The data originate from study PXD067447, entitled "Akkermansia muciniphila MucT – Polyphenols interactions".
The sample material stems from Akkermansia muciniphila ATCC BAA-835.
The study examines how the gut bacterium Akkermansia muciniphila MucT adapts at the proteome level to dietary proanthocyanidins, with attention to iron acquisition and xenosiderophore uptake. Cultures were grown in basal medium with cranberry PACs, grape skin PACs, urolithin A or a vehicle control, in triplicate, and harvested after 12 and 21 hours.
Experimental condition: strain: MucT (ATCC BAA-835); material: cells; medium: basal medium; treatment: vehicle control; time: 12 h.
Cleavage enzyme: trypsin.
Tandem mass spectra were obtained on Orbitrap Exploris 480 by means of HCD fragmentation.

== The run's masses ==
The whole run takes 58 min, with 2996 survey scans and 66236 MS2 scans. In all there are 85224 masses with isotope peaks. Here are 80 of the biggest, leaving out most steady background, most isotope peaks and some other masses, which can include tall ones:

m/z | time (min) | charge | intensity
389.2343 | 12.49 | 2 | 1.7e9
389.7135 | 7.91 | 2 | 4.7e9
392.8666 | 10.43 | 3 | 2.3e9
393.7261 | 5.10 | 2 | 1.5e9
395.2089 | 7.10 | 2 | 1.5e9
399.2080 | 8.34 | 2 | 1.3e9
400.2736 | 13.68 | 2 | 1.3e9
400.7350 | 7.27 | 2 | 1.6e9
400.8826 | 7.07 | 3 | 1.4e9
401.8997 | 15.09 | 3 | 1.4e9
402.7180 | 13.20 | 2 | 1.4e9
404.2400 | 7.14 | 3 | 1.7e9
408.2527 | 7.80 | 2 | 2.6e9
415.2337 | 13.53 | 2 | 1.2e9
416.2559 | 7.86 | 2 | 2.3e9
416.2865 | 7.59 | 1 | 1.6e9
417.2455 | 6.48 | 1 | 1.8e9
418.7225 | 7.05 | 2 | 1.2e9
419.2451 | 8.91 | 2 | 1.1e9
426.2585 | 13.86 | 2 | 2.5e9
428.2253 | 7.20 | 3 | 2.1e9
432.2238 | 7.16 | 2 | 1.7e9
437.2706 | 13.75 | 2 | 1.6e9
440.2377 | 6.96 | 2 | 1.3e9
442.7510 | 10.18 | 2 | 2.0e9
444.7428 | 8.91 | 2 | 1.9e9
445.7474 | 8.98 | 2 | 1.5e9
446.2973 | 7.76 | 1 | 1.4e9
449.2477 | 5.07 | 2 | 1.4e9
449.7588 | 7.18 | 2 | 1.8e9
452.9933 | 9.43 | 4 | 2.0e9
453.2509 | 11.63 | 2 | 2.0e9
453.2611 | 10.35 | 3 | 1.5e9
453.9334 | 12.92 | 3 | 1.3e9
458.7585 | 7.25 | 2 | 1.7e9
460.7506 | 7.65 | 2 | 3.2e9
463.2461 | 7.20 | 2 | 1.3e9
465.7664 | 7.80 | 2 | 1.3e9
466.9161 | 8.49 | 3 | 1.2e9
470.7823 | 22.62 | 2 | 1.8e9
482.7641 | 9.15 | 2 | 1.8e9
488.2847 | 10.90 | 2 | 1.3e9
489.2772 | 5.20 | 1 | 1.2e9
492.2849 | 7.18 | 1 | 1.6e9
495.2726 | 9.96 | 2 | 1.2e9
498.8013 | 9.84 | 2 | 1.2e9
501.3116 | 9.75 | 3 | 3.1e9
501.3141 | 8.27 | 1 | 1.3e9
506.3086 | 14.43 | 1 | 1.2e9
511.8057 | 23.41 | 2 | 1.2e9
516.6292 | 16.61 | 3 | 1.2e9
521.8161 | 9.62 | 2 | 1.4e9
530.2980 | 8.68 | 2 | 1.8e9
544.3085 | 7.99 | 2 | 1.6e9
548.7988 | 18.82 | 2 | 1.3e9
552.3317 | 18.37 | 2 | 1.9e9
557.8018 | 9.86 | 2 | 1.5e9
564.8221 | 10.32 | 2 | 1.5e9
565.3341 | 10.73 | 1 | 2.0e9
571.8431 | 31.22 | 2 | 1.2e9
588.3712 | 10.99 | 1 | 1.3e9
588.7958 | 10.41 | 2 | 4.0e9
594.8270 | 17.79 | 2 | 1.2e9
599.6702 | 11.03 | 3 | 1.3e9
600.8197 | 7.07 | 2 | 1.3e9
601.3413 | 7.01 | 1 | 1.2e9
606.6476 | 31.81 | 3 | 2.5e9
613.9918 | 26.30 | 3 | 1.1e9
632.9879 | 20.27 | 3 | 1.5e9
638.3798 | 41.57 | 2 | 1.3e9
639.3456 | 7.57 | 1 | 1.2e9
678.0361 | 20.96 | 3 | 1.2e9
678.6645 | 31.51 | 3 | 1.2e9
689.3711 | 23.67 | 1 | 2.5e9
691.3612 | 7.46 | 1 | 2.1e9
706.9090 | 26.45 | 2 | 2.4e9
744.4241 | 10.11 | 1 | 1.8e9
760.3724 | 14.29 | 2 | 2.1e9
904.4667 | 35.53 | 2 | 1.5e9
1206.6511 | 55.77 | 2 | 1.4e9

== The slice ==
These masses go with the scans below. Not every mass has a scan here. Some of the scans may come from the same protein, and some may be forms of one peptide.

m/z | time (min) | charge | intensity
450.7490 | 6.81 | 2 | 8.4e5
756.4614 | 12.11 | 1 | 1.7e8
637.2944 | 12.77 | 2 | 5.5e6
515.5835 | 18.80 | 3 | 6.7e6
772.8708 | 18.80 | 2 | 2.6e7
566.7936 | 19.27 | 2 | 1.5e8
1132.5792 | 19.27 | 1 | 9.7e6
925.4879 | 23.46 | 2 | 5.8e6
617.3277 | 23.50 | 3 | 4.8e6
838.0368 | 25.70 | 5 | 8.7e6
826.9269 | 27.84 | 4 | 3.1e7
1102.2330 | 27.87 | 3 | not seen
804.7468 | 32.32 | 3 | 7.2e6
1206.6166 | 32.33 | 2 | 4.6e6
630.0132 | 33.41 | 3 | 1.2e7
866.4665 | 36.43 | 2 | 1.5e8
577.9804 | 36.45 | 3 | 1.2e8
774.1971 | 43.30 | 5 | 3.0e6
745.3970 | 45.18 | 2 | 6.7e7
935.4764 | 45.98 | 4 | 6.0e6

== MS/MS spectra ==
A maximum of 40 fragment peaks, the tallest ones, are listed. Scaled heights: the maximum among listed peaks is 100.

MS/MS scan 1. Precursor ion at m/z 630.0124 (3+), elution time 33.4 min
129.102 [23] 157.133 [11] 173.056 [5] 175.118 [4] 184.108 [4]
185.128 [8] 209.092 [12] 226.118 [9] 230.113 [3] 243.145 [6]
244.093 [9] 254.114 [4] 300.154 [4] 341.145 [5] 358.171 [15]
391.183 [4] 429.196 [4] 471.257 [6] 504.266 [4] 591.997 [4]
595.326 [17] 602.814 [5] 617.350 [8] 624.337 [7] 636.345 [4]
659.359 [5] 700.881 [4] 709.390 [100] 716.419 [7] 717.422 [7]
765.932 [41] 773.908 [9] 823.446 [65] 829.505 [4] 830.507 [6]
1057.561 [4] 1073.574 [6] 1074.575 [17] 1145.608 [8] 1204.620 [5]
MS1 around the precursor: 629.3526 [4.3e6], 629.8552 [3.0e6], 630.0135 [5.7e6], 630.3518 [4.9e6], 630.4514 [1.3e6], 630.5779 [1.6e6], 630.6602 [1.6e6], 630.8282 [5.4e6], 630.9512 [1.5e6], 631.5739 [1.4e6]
Match: NKDIPLNVAYAMLNRR (90%)
Peaks accounted for:
ion	m/z
y1	175.118
b2-NH3	226.118
b2	243.145
b3-NH3	341.145
b3	358.171
b4	471.257
y15^3+	591.997
p-NH3^3+	624.337
y12-NH3^2+	700.881
y12^2+	709.390
y13^2+	765.932
y14^2+	823.446

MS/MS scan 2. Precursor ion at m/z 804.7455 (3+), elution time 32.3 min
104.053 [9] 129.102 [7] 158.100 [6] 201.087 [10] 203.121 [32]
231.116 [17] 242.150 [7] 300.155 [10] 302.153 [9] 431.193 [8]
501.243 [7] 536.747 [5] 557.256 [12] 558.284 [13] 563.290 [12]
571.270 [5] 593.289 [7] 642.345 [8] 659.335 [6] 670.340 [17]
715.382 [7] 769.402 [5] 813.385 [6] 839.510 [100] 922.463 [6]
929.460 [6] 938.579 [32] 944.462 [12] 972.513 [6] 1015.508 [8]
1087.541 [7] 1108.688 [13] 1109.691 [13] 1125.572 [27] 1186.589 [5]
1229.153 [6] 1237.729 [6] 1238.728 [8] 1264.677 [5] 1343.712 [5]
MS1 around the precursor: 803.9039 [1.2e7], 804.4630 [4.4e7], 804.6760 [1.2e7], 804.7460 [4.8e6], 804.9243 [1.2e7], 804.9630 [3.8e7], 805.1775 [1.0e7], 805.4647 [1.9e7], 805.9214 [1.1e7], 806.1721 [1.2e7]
Match: THYVPSQMQLVIAGDITPEQGK (90%)
Peaks accounted for:
ion	m/z
M immonium	104.053
y1-H2O	129.102
b4	501.243
b9^2+	536.747
y5	558.284
b10^2+	593.289
y6	659.335
b7	813.385
y9	944.462
y10	1015.508
y20^2+	1087.541

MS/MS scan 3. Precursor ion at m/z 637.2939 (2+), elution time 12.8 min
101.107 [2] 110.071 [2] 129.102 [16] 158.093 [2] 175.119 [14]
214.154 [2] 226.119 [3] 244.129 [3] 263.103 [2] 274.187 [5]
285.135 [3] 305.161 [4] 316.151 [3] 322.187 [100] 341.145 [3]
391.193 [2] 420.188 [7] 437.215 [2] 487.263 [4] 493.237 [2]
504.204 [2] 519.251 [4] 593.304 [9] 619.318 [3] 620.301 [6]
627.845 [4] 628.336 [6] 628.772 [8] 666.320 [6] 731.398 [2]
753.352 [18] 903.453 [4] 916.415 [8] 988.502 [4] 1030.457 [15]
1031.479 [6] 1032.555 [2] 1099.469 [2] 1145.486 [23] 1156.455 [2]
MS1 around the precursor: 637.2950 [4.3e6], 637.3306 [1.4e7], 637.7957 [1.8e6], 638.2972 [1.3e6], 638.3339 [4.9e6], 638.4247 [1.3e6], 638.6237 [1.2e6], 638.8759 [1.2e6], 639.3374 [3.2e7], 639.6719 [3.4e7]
Match: KDNYSFQTDR (99%)
Peaks accounted for:
ion	m/z
a1	101.107
y1-NH3	158.093
y1	175.119
b2-H2O	226.119
b2	244.129
b3-NH3	341.145
y3	391.193
b4-NH3	504.204
y4	519.251
y5	666.320
y6	753.352
y7	916.415
y8	1030.457
b9	1099.469
y9	1145.486

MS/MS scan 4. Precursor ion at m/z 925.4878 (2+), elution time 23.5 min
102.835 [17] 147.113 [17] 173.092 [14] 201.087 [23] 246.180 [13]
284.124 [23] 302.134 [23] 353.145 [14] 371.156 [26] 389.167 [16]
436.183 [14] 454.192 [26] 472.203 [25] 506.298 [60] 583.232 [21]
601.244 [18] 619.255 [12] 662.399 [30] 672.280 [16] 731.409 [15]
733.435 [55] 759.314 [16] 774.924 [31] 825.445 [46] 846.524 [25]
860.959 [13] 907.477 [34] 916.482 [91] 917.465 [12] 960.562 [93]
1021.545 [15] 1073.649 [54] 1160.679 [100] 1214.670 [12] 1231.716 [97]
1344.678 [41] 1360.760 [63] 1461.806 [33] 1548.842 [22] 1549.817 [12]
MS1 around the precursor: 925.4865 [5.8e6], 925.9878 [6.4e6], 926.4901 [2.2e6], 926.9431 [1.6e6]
Match: EATSTEASINIARPYVK (99%)
Peaks accounted for:
ion	m/z
y1	147.113
a2	173.092
b2	201.087
y2	246.180
b3-H2O	284.124
b3	302.134
b4-H2O	371.156
b4	389.167
b5-H2O	472.203
y4	506.298
b6-H2O	601.244
b6	619.255
y5	662.399
b7-H2O	672.280
y13^2+	731.409
y6	733.435
b8-H2O	759.314
y14^2+	774.924
y15^2+	825.445
y7	846.524
y16^2+	860.959
p-H2O^2+	916.482
y8	960.562
y9	1073.649
y10	1160.679
y11	1231.716
b13	1344.678
y12	1360.760
y13	1461.806
y14	1548.842

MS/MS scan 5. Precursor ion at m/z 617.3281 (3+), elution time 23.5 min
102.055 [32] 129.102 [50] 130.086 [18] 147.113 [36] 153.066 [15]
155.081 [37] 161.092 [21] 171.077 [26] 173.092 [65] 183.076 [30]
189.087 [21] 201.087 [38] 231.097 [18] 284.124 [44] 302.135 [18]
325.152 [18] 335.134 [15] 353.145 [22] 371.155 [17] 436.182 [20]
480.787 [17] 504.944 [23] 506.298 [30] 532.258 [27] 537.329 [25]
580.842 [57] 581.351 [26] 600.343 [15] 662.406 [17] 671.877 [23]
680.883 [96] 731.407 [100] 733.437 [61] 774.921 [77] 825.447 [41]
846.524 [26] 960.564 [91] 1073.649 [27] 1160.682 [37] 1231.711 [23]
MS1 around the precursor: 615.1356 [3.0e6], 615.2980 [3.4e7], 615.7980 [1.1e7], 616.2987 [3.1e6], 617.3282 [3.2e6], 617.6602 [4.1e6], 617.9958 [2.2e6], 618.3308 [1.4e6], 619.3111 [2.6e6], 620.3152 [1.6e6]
The same neutral mass as scan 4, in a different charge state and at about the same time. Shared peaks include scan 4's y7, y8, y9, y10, y11, y13^2+, y14^2+ and y15^2+.
Match: EATSTEASINIARPYVK (99%)
Peaks accounted for:
ion	m/z
a1	102.055
y1-H2O	129.102
y1-NH3	130.086
y1	147.113
int(TS-CO)	161.092
int(TS-H2O)	171.077
a2	173.092
b2-H2O	183.076
int(TS)	189.087
b2	201.087
int(TE)	231.097
b3-H2O	284.124
b3	302.135
b4-H2O	371.155
y8^2+	480.787
y4	506.298
y9^2+	537.329
y10^2+	580.842
y5	662.406
y12-H2O^2+	671.877
y12^2+	680.883
y13^2+	731.407
y6	733.437
y14^2+	774.921
y15^2+	825.447
y7	846.524
y8	960.564
y9	1073.649
y10	1160.682
y11	1231.711

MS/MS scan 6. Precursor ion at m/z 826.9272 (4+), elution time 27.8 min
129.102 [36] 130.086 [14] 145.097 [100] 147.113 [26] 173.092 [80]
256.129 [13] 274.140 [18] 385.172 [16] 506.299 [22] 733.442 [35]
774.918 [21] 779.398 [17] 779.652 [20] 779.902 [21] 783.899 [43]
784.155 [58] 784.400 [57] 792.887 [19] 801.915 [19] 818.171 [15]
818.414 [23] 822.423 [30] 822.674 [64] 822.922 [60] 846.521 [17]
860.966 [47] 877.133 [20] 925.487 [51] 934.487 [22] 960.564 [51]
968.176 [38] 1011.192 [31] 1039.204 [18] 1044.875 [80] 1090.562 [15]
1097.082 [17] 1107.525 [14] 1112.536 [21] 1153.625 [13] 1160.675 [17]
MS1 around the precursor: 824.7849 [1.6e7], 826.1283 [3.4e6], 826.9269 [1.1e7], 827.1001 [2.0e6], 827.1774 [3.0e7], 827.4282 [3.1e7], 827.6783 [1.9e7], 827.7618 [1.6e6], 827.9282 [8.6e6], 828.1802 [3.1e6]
Relative to scan 5, the neutral mass is about 1454.72 Da heavier. The peaks in common include scan 5's y1, y4, y6, y7, y8, y10 and y14^2+.
Match: TATETTAHWITNKEATSTEASINIARPYVK (99%)
Peaks accounted for:
ion	m/z
y1-H2O	129.102
y1-NH3	130.086
a2	145.097
y1	147.113
b2	173.092
b3-H2O	256.129
b3	274.140
b4-H2O	385.172
y4	506.299
y6	733.442
y14^2+	774.918
b14^2+	792.887
p-H2O^4+	822.423
p-NH3^4+	822.674
p-NH3^4+ 13C	822.922
y7	846.521
y16^2+	860.966
y23^3+	877.133
y17^2+	925.487
y25^3+	934.487
y8	960.564
y26^3+	968.176
y27^3+	1011.192
y28^3+	1044.875
y20^2+	1097.082
b21-H2O^2+	1107.525
b10	1112.536
y21^2+	1153.625
y10	1160.675

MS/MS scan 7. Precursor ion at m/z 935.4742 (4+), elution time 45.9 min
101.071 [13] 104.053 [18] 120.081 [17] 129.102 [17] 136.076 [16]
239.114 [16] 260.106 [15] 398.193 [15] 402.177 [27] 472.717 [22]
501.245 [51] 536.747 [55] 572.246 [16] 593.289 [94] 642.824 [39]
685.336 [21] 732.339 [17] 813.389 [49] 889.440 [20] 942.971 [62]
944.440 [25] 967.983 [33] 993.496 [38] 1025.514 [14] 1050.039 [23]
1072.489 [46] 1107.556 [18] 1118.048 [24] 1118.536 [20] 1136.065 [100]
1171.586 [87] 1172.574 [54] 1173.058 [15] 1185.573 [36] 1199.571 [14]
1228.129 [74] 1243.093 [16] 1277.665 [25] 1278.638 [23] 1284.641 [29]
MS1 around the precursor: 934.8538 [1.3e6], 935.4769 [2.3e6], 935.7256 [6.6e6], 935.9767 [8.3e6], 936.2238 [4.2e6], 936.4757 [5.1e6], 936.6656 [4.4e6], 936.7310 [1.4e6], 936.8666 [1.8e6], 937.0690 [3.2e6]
Compared with scan 2, the neutral mass is about 1326.65 Da heavier. Recurring here: that scan's b4, b7, b9^2+ and b10^2+.
Match: THYVPSQMQLVIAGDITPEQGKAWVEKYFGSMK (99%)
Peaks accounted for:
ion	m/z
Q immonium	101.071
M immonium	104.053
F immonium	120.081
y1-H2O	129.102
Y immonium	136.076
b2	239.114
int(QM)	260.106
b7-H2O^2+	398.193
b3	402.177
b8^2+	472.717
b4	501.245
b9^2+	536.747
int(PSQMQ)	572.246
b10^2+	593.289
b11^2+	642.824
b6	685.336
y6	732.339
b7	813.389
y16^2+	942.971
b8	944.440
b18-NH3^2+	967.983
y17^2+	993.496
y18^2+	1050.039
b9	1072.489
y19^2+	1107.556
y20^2+	1136.065
y21^2+	1171.586
b10	1185.573
y22^2+	1228.129
y23^2+	1277.665
b11	1284.641

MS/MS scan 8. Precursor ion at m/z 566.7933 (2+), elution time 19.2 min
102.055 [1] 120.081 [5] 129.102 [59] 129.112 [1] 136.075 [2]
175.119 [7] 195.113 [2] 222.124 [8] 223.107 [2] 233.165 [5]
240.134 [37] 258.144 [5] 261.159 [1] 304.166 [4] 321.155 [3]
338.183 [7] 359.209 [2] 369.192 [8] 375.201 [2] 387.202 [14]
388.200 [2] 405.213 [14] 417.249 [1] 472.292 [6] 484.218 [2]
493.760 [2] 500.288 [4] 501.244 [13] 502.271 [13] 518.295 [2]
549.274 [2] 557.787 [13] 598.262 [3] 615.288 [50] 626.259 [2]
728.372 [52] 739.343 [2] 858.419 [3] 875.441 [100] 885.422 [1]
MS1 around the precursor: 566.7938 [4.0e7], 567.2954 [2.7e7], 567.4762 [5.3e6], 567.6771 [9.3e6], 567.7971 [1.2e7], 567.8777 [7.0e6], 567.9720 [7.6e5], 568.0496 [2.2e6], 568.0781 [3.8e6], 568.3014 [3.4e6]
Match: EKFINYYR (99%)
Peaks accounted for:
ion	m/z
a1	102.055
F immonium	120.081
R immonium	129.112
Y immonium	136.075
y1	175.119
int(FI-CO)	233.165
b2-H2O	240.134
b2	258.144
int(FI)	261.159
y2-NH3	321.155
y2	338.183
int(FIN)	375.201
b3-H2O	387.202
b3	405.213
y3-NH3	484.218
y7-NH3^2+	493.760
b4-H2O	500.288
y3	501.244
y7^2+	502.271
b4	518.295
p-H2O^2+	557.787
y4-NH3	598.262
y4	615.288
y5	728.372
y6-NH3	858.419
y6	875.441

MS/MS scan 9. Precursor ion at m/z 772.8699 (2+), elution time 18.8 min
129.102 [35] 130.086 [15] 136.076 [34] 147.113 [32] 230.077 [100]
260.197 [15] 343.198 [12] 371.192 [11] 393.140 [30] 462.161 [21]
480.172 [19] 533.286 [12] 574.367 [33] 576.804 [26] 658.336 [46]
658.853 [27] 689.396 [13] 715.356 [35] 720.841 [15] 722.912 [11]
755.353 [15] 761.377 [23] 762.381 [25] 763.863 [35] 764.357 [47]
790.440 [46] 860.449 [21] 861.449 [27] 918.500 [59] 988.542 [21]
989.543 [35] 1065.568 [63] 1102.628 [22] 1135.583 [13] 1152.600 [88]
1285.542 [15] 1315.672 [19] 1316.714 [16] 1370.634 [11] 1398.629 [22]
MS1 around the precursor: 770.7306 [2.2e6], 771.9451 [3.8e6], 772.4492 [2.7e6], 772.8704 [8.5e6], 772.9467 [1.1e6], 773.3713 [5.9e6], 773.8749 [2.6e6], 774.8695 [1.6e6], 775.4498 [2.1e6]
Match: DNYSFQTDRGTLK (99%)
Peaks accounted for:
ion	m/z
y1-H2O	129.102
y1-NH3	130.086
Y immonium	136.076
y1	147.113
b2	230.077
y2	260.197
b3	393.140
b4-H2O	462.161
b4	480.172
y9^2+	533.286
y5	574.367
y10^2+	576.804
y11^2+	658.336
y6	689.396
y12^2+	715.356
p-H2O^2+	763.863
p-NH3^2+	764.357
y7	790.440
y8	918.500
y9	1065.568
y10-NH3	1135.583
y10	1152.600
b11	1285.542
y11	1315.672
a12	1370.634
b12	1398.629
Likely also present: VKDVIKVGDEITAR, charge 2, m/z 771.95; its peaks: b3 343.198, y7 761.377, y8 860.449, y9 988.542

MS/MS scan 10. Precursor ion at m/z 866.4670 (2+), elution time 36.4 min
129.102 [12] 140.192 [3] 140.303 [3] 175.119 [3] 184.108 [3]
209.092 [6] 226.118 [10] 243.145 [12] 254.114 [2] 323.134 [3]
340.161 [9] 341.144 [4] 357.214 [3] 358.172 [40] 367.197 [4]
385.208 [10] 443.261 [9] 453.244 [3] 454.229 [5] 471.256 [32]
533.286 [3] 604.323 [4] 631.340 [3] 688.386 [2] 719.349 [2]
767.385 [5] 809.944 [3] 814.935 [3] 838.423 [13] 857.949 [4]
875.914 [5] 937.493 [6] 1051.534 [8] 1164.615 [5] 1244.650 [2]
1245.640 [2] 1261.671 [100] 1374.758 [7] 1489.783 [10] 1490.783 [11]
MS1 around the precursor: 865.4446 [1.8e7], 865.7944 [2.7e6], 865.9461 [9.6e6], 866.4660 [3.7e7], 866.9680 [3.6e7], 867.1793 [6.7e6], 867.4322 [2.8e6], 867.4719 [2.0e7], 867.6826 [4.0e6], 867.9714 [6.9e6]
Against scan 1, this peptide measures about 156.10 Da lighter. Shared peaks include that scan's b2, b3, b4 and y1. Shifted by that mass, divided by the ion's charge: that scan's y12^2+ to 631.340 (y11^2+ here).
Match: NKDIPLNVAYAMLNR (99%)
Peaks accounted for:
ion	m/z
y1	175.119
b2-NH3	226.118
b2	243.145
b3-H2O	340.161
b3-NH3	341.144
int(KDI)	357.214
b3	358.172
a4	443.261
b4-H2O	453.244
b4-NH3	454.229
b4	471.256
y4	533.286
y5	604.323
y11^2+	631.340
y6	767.385
y7	838.423
p-NH3^2+	857.949
y8	937.493
y9	1051.534
y10	1164.615
y11-NH3	1244.650
y11	1261.671
y12	1374.758
y13	1489.783
y13 13C	1490.783

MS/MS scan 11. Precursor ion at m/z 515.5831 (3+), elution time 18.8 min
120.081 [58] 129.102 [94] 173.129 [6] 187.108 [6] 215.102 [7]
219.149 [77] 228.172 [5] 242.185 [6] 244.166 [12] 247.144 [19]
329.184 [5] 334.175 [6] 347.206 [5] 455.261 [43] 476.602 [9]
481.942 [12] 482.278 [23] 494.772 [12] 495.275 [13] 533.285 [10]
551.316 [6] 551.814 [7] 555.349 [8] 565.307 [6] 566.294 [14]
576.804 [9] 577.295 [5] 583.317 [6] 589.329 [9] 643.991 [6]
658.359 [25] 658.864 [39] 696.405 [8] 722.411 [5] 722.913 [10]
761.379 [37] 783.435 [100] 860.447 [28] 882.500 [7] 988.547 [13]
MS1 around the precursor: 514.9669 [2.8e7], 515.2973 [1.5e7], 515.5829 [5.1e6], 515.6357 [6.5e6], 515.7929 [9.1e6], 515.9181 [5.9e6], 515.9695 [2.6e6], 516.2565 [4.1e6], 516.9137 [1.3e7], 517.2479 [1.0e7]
Match: DNYSFQTDRGTLK (60%) or other (40%)
Peaks accounted for:
ion	m/z
F immonium	120.081
y1-H2O	129.102
y2-H2O	242.185
y9^2+	533.285
y10^2+	576.804
Likely also present: FVSLQPNPK, charge 2, m/z 515.29; its peaks: y2 244.166, b2 247.144, b3 334.175, y4 455.261, y5 583.317, y6 696.405, y7 783.435, y8 882.500

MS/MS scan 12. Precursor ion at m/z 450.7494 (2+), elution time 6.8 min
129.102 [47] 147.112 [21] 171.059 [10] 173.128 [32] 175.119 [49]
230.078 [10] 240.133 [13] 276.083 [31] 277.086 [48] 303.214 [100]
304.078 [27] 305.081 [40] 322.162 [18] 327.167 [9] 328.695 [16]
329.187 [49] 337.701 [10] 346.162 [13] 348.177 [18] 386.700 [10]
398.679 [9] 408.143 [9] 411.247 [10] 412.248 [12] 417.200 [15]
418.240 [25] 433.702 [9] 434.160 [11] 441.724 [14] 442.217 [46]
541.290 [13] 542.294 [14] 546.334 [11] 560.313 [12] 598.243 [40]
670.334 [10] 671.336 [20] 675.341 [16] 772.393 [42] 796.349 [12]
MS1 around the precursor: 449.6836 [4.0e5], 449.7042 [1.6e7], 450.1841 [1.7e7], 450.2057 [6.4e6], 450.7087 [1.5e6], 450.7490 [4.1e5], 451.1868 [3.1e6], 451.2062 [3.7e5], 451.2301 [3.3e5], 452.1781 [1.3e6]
Match: KPDTVANR (99%)
Peaks accounted for:
ion	m/z
y1	175.119
y7^2+	386.700
y5	560.313
y6	675.341
y7	772.393

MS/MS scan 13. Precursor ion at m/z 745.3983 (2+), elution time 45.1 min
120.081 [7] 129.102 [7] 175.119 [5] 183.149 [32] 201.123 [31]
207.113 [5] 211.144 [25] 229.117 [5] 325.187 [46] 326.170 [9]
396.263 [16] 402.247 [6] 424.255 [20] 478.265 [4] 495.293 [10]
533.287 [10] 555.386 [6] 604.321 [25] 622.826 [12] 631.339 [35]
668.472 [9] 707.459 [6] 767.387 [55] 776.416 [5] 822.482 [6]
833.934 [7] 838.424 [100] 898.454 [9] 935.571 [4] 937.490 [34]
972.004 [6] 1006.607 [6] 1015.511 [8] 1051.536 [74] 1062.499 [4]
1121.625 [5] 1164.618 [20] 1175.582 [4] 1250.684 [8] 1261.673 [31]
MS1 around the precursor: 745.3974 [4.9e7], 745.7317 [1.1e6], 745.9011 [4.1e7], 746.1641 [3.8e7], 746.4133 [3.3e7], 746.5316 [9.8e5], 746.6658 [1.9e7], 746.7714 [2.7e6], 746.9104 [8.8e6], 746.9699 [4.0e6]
Against scan 10, the neutral mass is about 242.14 Da lighter. The peaks in common include scan 10's y5, y6, y7, y8, y9, y10, y11 and y11^2+. Shifted by that mass: scan 10's b4 to 229.117 (b2 here).
Match: DIPLNVAYAMLNR (99%)
Peaks accounted for:
ion	m/z
y1	175.119
int(IP-CO)	183.149
a2	201.123
int(IP)	211.144
b2	229.117
int(PLN)	325.187
b3	326.170
y3	402.247
int(PLNV)	424.255
int(PLNVA)	495.293
y4	533.287
y5	604.321
y11-NH3^2+	622.826
y11^2+	631.339
y6	767.387
y7	838.424
y8	937.490
y9	1051.536
y10	1164.618
y11	1261.673
Likely also present: LKSIIIPSVSFEDTTVEDAIDYLRKK, charge 4, m/z 745.91; its peaks: b5 555.386, b6 668.472, y5 707.459, y6 822.482, y7 935.571, y8 1006.607, y9 1121.625

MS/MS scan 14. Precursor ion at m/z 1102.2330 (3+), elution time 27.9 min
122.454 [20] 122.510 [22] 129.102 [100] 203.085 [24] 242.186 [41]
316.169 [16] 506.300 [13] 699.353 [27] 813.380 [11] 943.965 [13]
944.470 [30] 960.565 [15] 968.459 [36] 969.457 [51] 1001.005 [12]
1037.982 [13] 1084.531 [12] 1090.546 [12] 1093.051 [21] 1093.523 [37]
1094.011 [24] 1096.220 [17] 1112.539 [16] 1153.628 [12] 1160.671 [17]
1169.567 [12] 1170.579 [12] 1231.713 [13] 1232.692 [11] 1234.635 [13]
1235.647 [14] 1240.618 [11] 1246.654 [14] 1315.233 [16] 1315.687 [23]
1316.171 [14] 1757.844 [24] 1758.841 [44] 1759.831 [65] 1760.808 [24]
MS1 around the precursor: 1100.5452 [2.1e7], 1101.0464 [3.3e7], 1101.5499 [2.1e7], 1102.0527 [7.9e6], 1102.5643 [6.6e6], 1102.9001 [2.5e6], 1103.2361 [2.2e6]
The same neutral mass as scan 6, in a different charge state and at about the same time. The peaks in common include scan 6's b10, y4, y8, y10 and y21^2+.
Match: TATETTAHWITNKEATSTEASINIARPYVK (60%) or other (40%)
Peaks accounted for:
ion	m/z
y1-H2O	129.102
y4	506.300
b8	813.380
y8	960.565
p-H2O^3+	1096.220
b10	1112.539
y21^2+	1153.628
y10	1160.671
y11	1231.713
y22^2+	1246.654

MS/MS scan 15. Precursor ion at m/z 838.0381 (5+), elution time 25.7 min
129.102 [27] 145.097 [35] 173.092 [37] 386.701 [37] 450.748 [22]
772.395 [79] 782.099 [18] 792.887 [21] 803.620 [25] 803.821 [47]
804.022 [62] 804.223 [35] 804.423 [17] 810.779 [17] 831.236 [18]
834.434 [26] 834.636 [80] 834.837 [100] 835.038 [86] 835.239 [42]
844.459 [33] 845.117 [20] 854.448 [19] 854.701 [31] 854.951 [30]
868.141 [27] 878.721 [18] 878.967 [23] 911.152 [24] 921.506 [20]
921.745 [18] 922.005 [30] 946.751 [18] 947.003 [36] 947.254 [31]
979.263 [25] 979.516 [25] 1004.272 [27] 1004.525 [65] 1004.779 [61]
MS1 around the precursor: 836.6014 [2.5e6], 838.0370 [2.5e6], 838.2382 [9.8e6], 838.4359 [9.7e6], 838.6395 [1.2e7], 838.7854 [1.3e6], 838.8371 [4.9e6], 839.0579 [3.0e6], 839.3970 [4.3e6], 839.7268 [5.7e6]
Match: TATETTAHWITNKEATSTEASINIARPYVKKPDTVANR (60%) or other (40%)
Peaks accounted for:
ion	m/z
a2	145.097
b2	173.092
y7^2+	386.701
y8^2+	450.748
y7	772.395
b14^2+	792.887
y36^5+	803.620
y36^5+ 13C	803.821
y36^5+ 13C2	804.022
y36^5+ 13C3	804.223
y22^3+	810.779
p-H2O^5+	834.434
p-NH3^5+	834.636
p-NH3^5+ 13C	834.837
p-NH3^5+ 13C2	835.038
p-NH3^5+ 13C3	835.239
y23^3+	844.459
y24^3+	868.141
y25^3+	911.152

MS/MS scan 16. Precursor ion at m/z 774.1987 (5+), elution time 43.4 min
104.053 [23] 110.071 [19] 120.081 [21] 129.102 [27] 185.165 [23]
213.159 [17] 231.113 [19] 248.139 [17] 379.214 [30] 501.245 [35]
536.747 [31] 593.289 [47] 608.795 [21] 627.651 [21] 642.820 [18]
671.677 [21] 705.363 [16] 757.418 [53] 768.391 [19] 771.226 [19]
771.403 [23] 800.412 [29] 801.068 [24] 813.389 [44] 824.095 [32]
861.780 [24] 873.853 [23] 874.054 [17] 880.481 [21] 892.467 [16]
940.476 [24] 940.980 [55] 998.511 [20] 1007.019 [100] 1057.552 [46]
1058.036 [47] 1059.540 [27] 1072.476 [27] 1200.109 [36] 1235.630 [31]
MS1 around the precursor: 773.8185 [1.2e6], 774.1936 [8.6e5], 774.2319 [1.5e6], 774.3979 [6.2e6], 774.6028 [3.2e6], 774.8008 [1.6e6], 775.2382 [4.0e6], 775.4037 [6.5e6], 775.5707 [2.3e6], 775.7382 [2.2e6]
Compared with scan 7, this peptide measures about 128.09 Da heavier. Recurring here: scan 7's b4, b7, b9, b9^2+, b10^2+ and b11^2+. Shifted by that mass, divided by the ion's charge: scan 7's y16^2+ to 1007.019 (y17^2+ here), y17^2+ to 1057.552 (y18^2+ here), y20^2+ to 1200.109 (y21^2+ here), y21^2+ to 1235.630 (y22^2+ here).
Match: THYVPSQMQLVIAGDITPEQGKAWVEKYFGSMKK (90%)
Peaks accounted for:
ion	m/z
M immonium	104.053
H immonium	110.071
F immonium	120.081
y1-H2O	129.102
int(LV-CO)	185.165
int(LV)	213.159
b4	501.245
b9^2+	536.747
b10^2+	593.289
b11^2+	642.820
y17^3+	671.677
y18^3+	705.363
y21^3+	800.412
b7	813.389
y22^3+	824.095
y23^3+	861.780
y17-NH3^2+	998.511
y17^2+	1007.019
y18^2+	1057.552
b9	1072.476
y21^2+	1200.109
y22^2+	1235.630

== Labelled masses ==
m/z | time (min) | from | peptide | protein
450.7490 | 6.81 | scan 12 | KPDTVANR | Peptidase M16 domain protein (B2UPD6)
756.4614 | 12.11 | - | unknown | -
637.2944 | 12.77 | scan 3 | KDNYSFQTDR | Peptidase M16 domain protein (B2UPD6)
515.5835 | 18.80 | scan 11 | DNYSFQTDRGTLK (uncertain) | Peptidase M16 domain protein (B2UPD6), if the peptide is right
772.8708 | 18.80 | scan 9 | DNYSFQTDRGTLK | Peptidase M16 domain protein (B2UPD6)
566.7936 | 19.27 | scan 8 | EKFINYYR | Peptidase M16 domain protein (B2UPD6)
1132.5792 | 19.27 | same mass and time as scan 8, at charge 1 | EKFINYYR | Peptidase M16 domain protein (B2UPD6)
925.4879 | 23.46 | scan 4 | EATSTEASINIARPYVK | Peptidase M16 domain protein (B2UPD6)
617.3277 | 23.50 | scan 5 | EATSTEASINIARPYVK | Peptidase M16 domain protein (B2UPD6)
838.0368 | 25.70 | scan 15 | TATETTAHWITNKEATSTEASINIARPYVKKPDTVANR (uncertain) | Peptidase M16 domain protein (B2UPD6), if the peptide is right
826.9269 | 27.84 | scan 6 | TATETTAHWITNKEATSTEASINIARPYVK | Peptidase M16 domain protein (B2UPD6)
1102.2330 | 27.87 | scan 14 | TATETTAHWITNKEATSTEASINIARPYVK (uncertain) | Peptidase M16 domain protein (B2UPD6), if the peptide is right
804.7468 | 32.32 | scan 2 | THYVPSQMQLVIAGDITPEQGK | Peptidase M16 domain protein (B2UPD6)
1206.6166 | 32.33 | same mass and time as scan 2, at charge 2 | THYVPSQMQLVIAGDITPEQGK | Peptidase M16 domain protein (B2UPD6)
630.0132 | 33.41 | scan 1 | NKDIPLNVAYAMLNRR | Peptidase M16 domain protein (B2UPD6)
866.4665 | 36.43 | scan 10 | NKDIPLNVAYAMLNR | Peptidase M16 domain protein (B2UPD6)
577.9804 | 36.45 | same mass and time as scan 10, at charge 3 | NKDIPLNVAYAMLNR | Peptidase M16 domain protein (B2UPD6)
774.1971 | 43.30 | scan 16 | THYVPSQMQLVIAGDITPEQGKAWVEKYFGSMKK | Peptidase M16 domain protein (B2UPD6)
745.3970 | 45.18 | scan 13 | DIPLNVAYAMLNR | Peptidase M16 domain protein (B2UPD6)
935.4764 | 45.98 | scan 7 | THYVPSQMQLVIAGDITPEQGKAWVEKYFGSMK | Peptidase M16 domain protein (B2UPD6)

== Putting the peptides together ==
- Scans 1, 2, 3, 4, 5, 6, 7, 8, 9, 10, 12, 13 and 16: 12 peptides of Peptidase M16 domain protein (Amuc_0576, B2UPD6). These scans cover residues 189-297 of its 1442 residues. Scans 11, 14 and 15 may belong here too.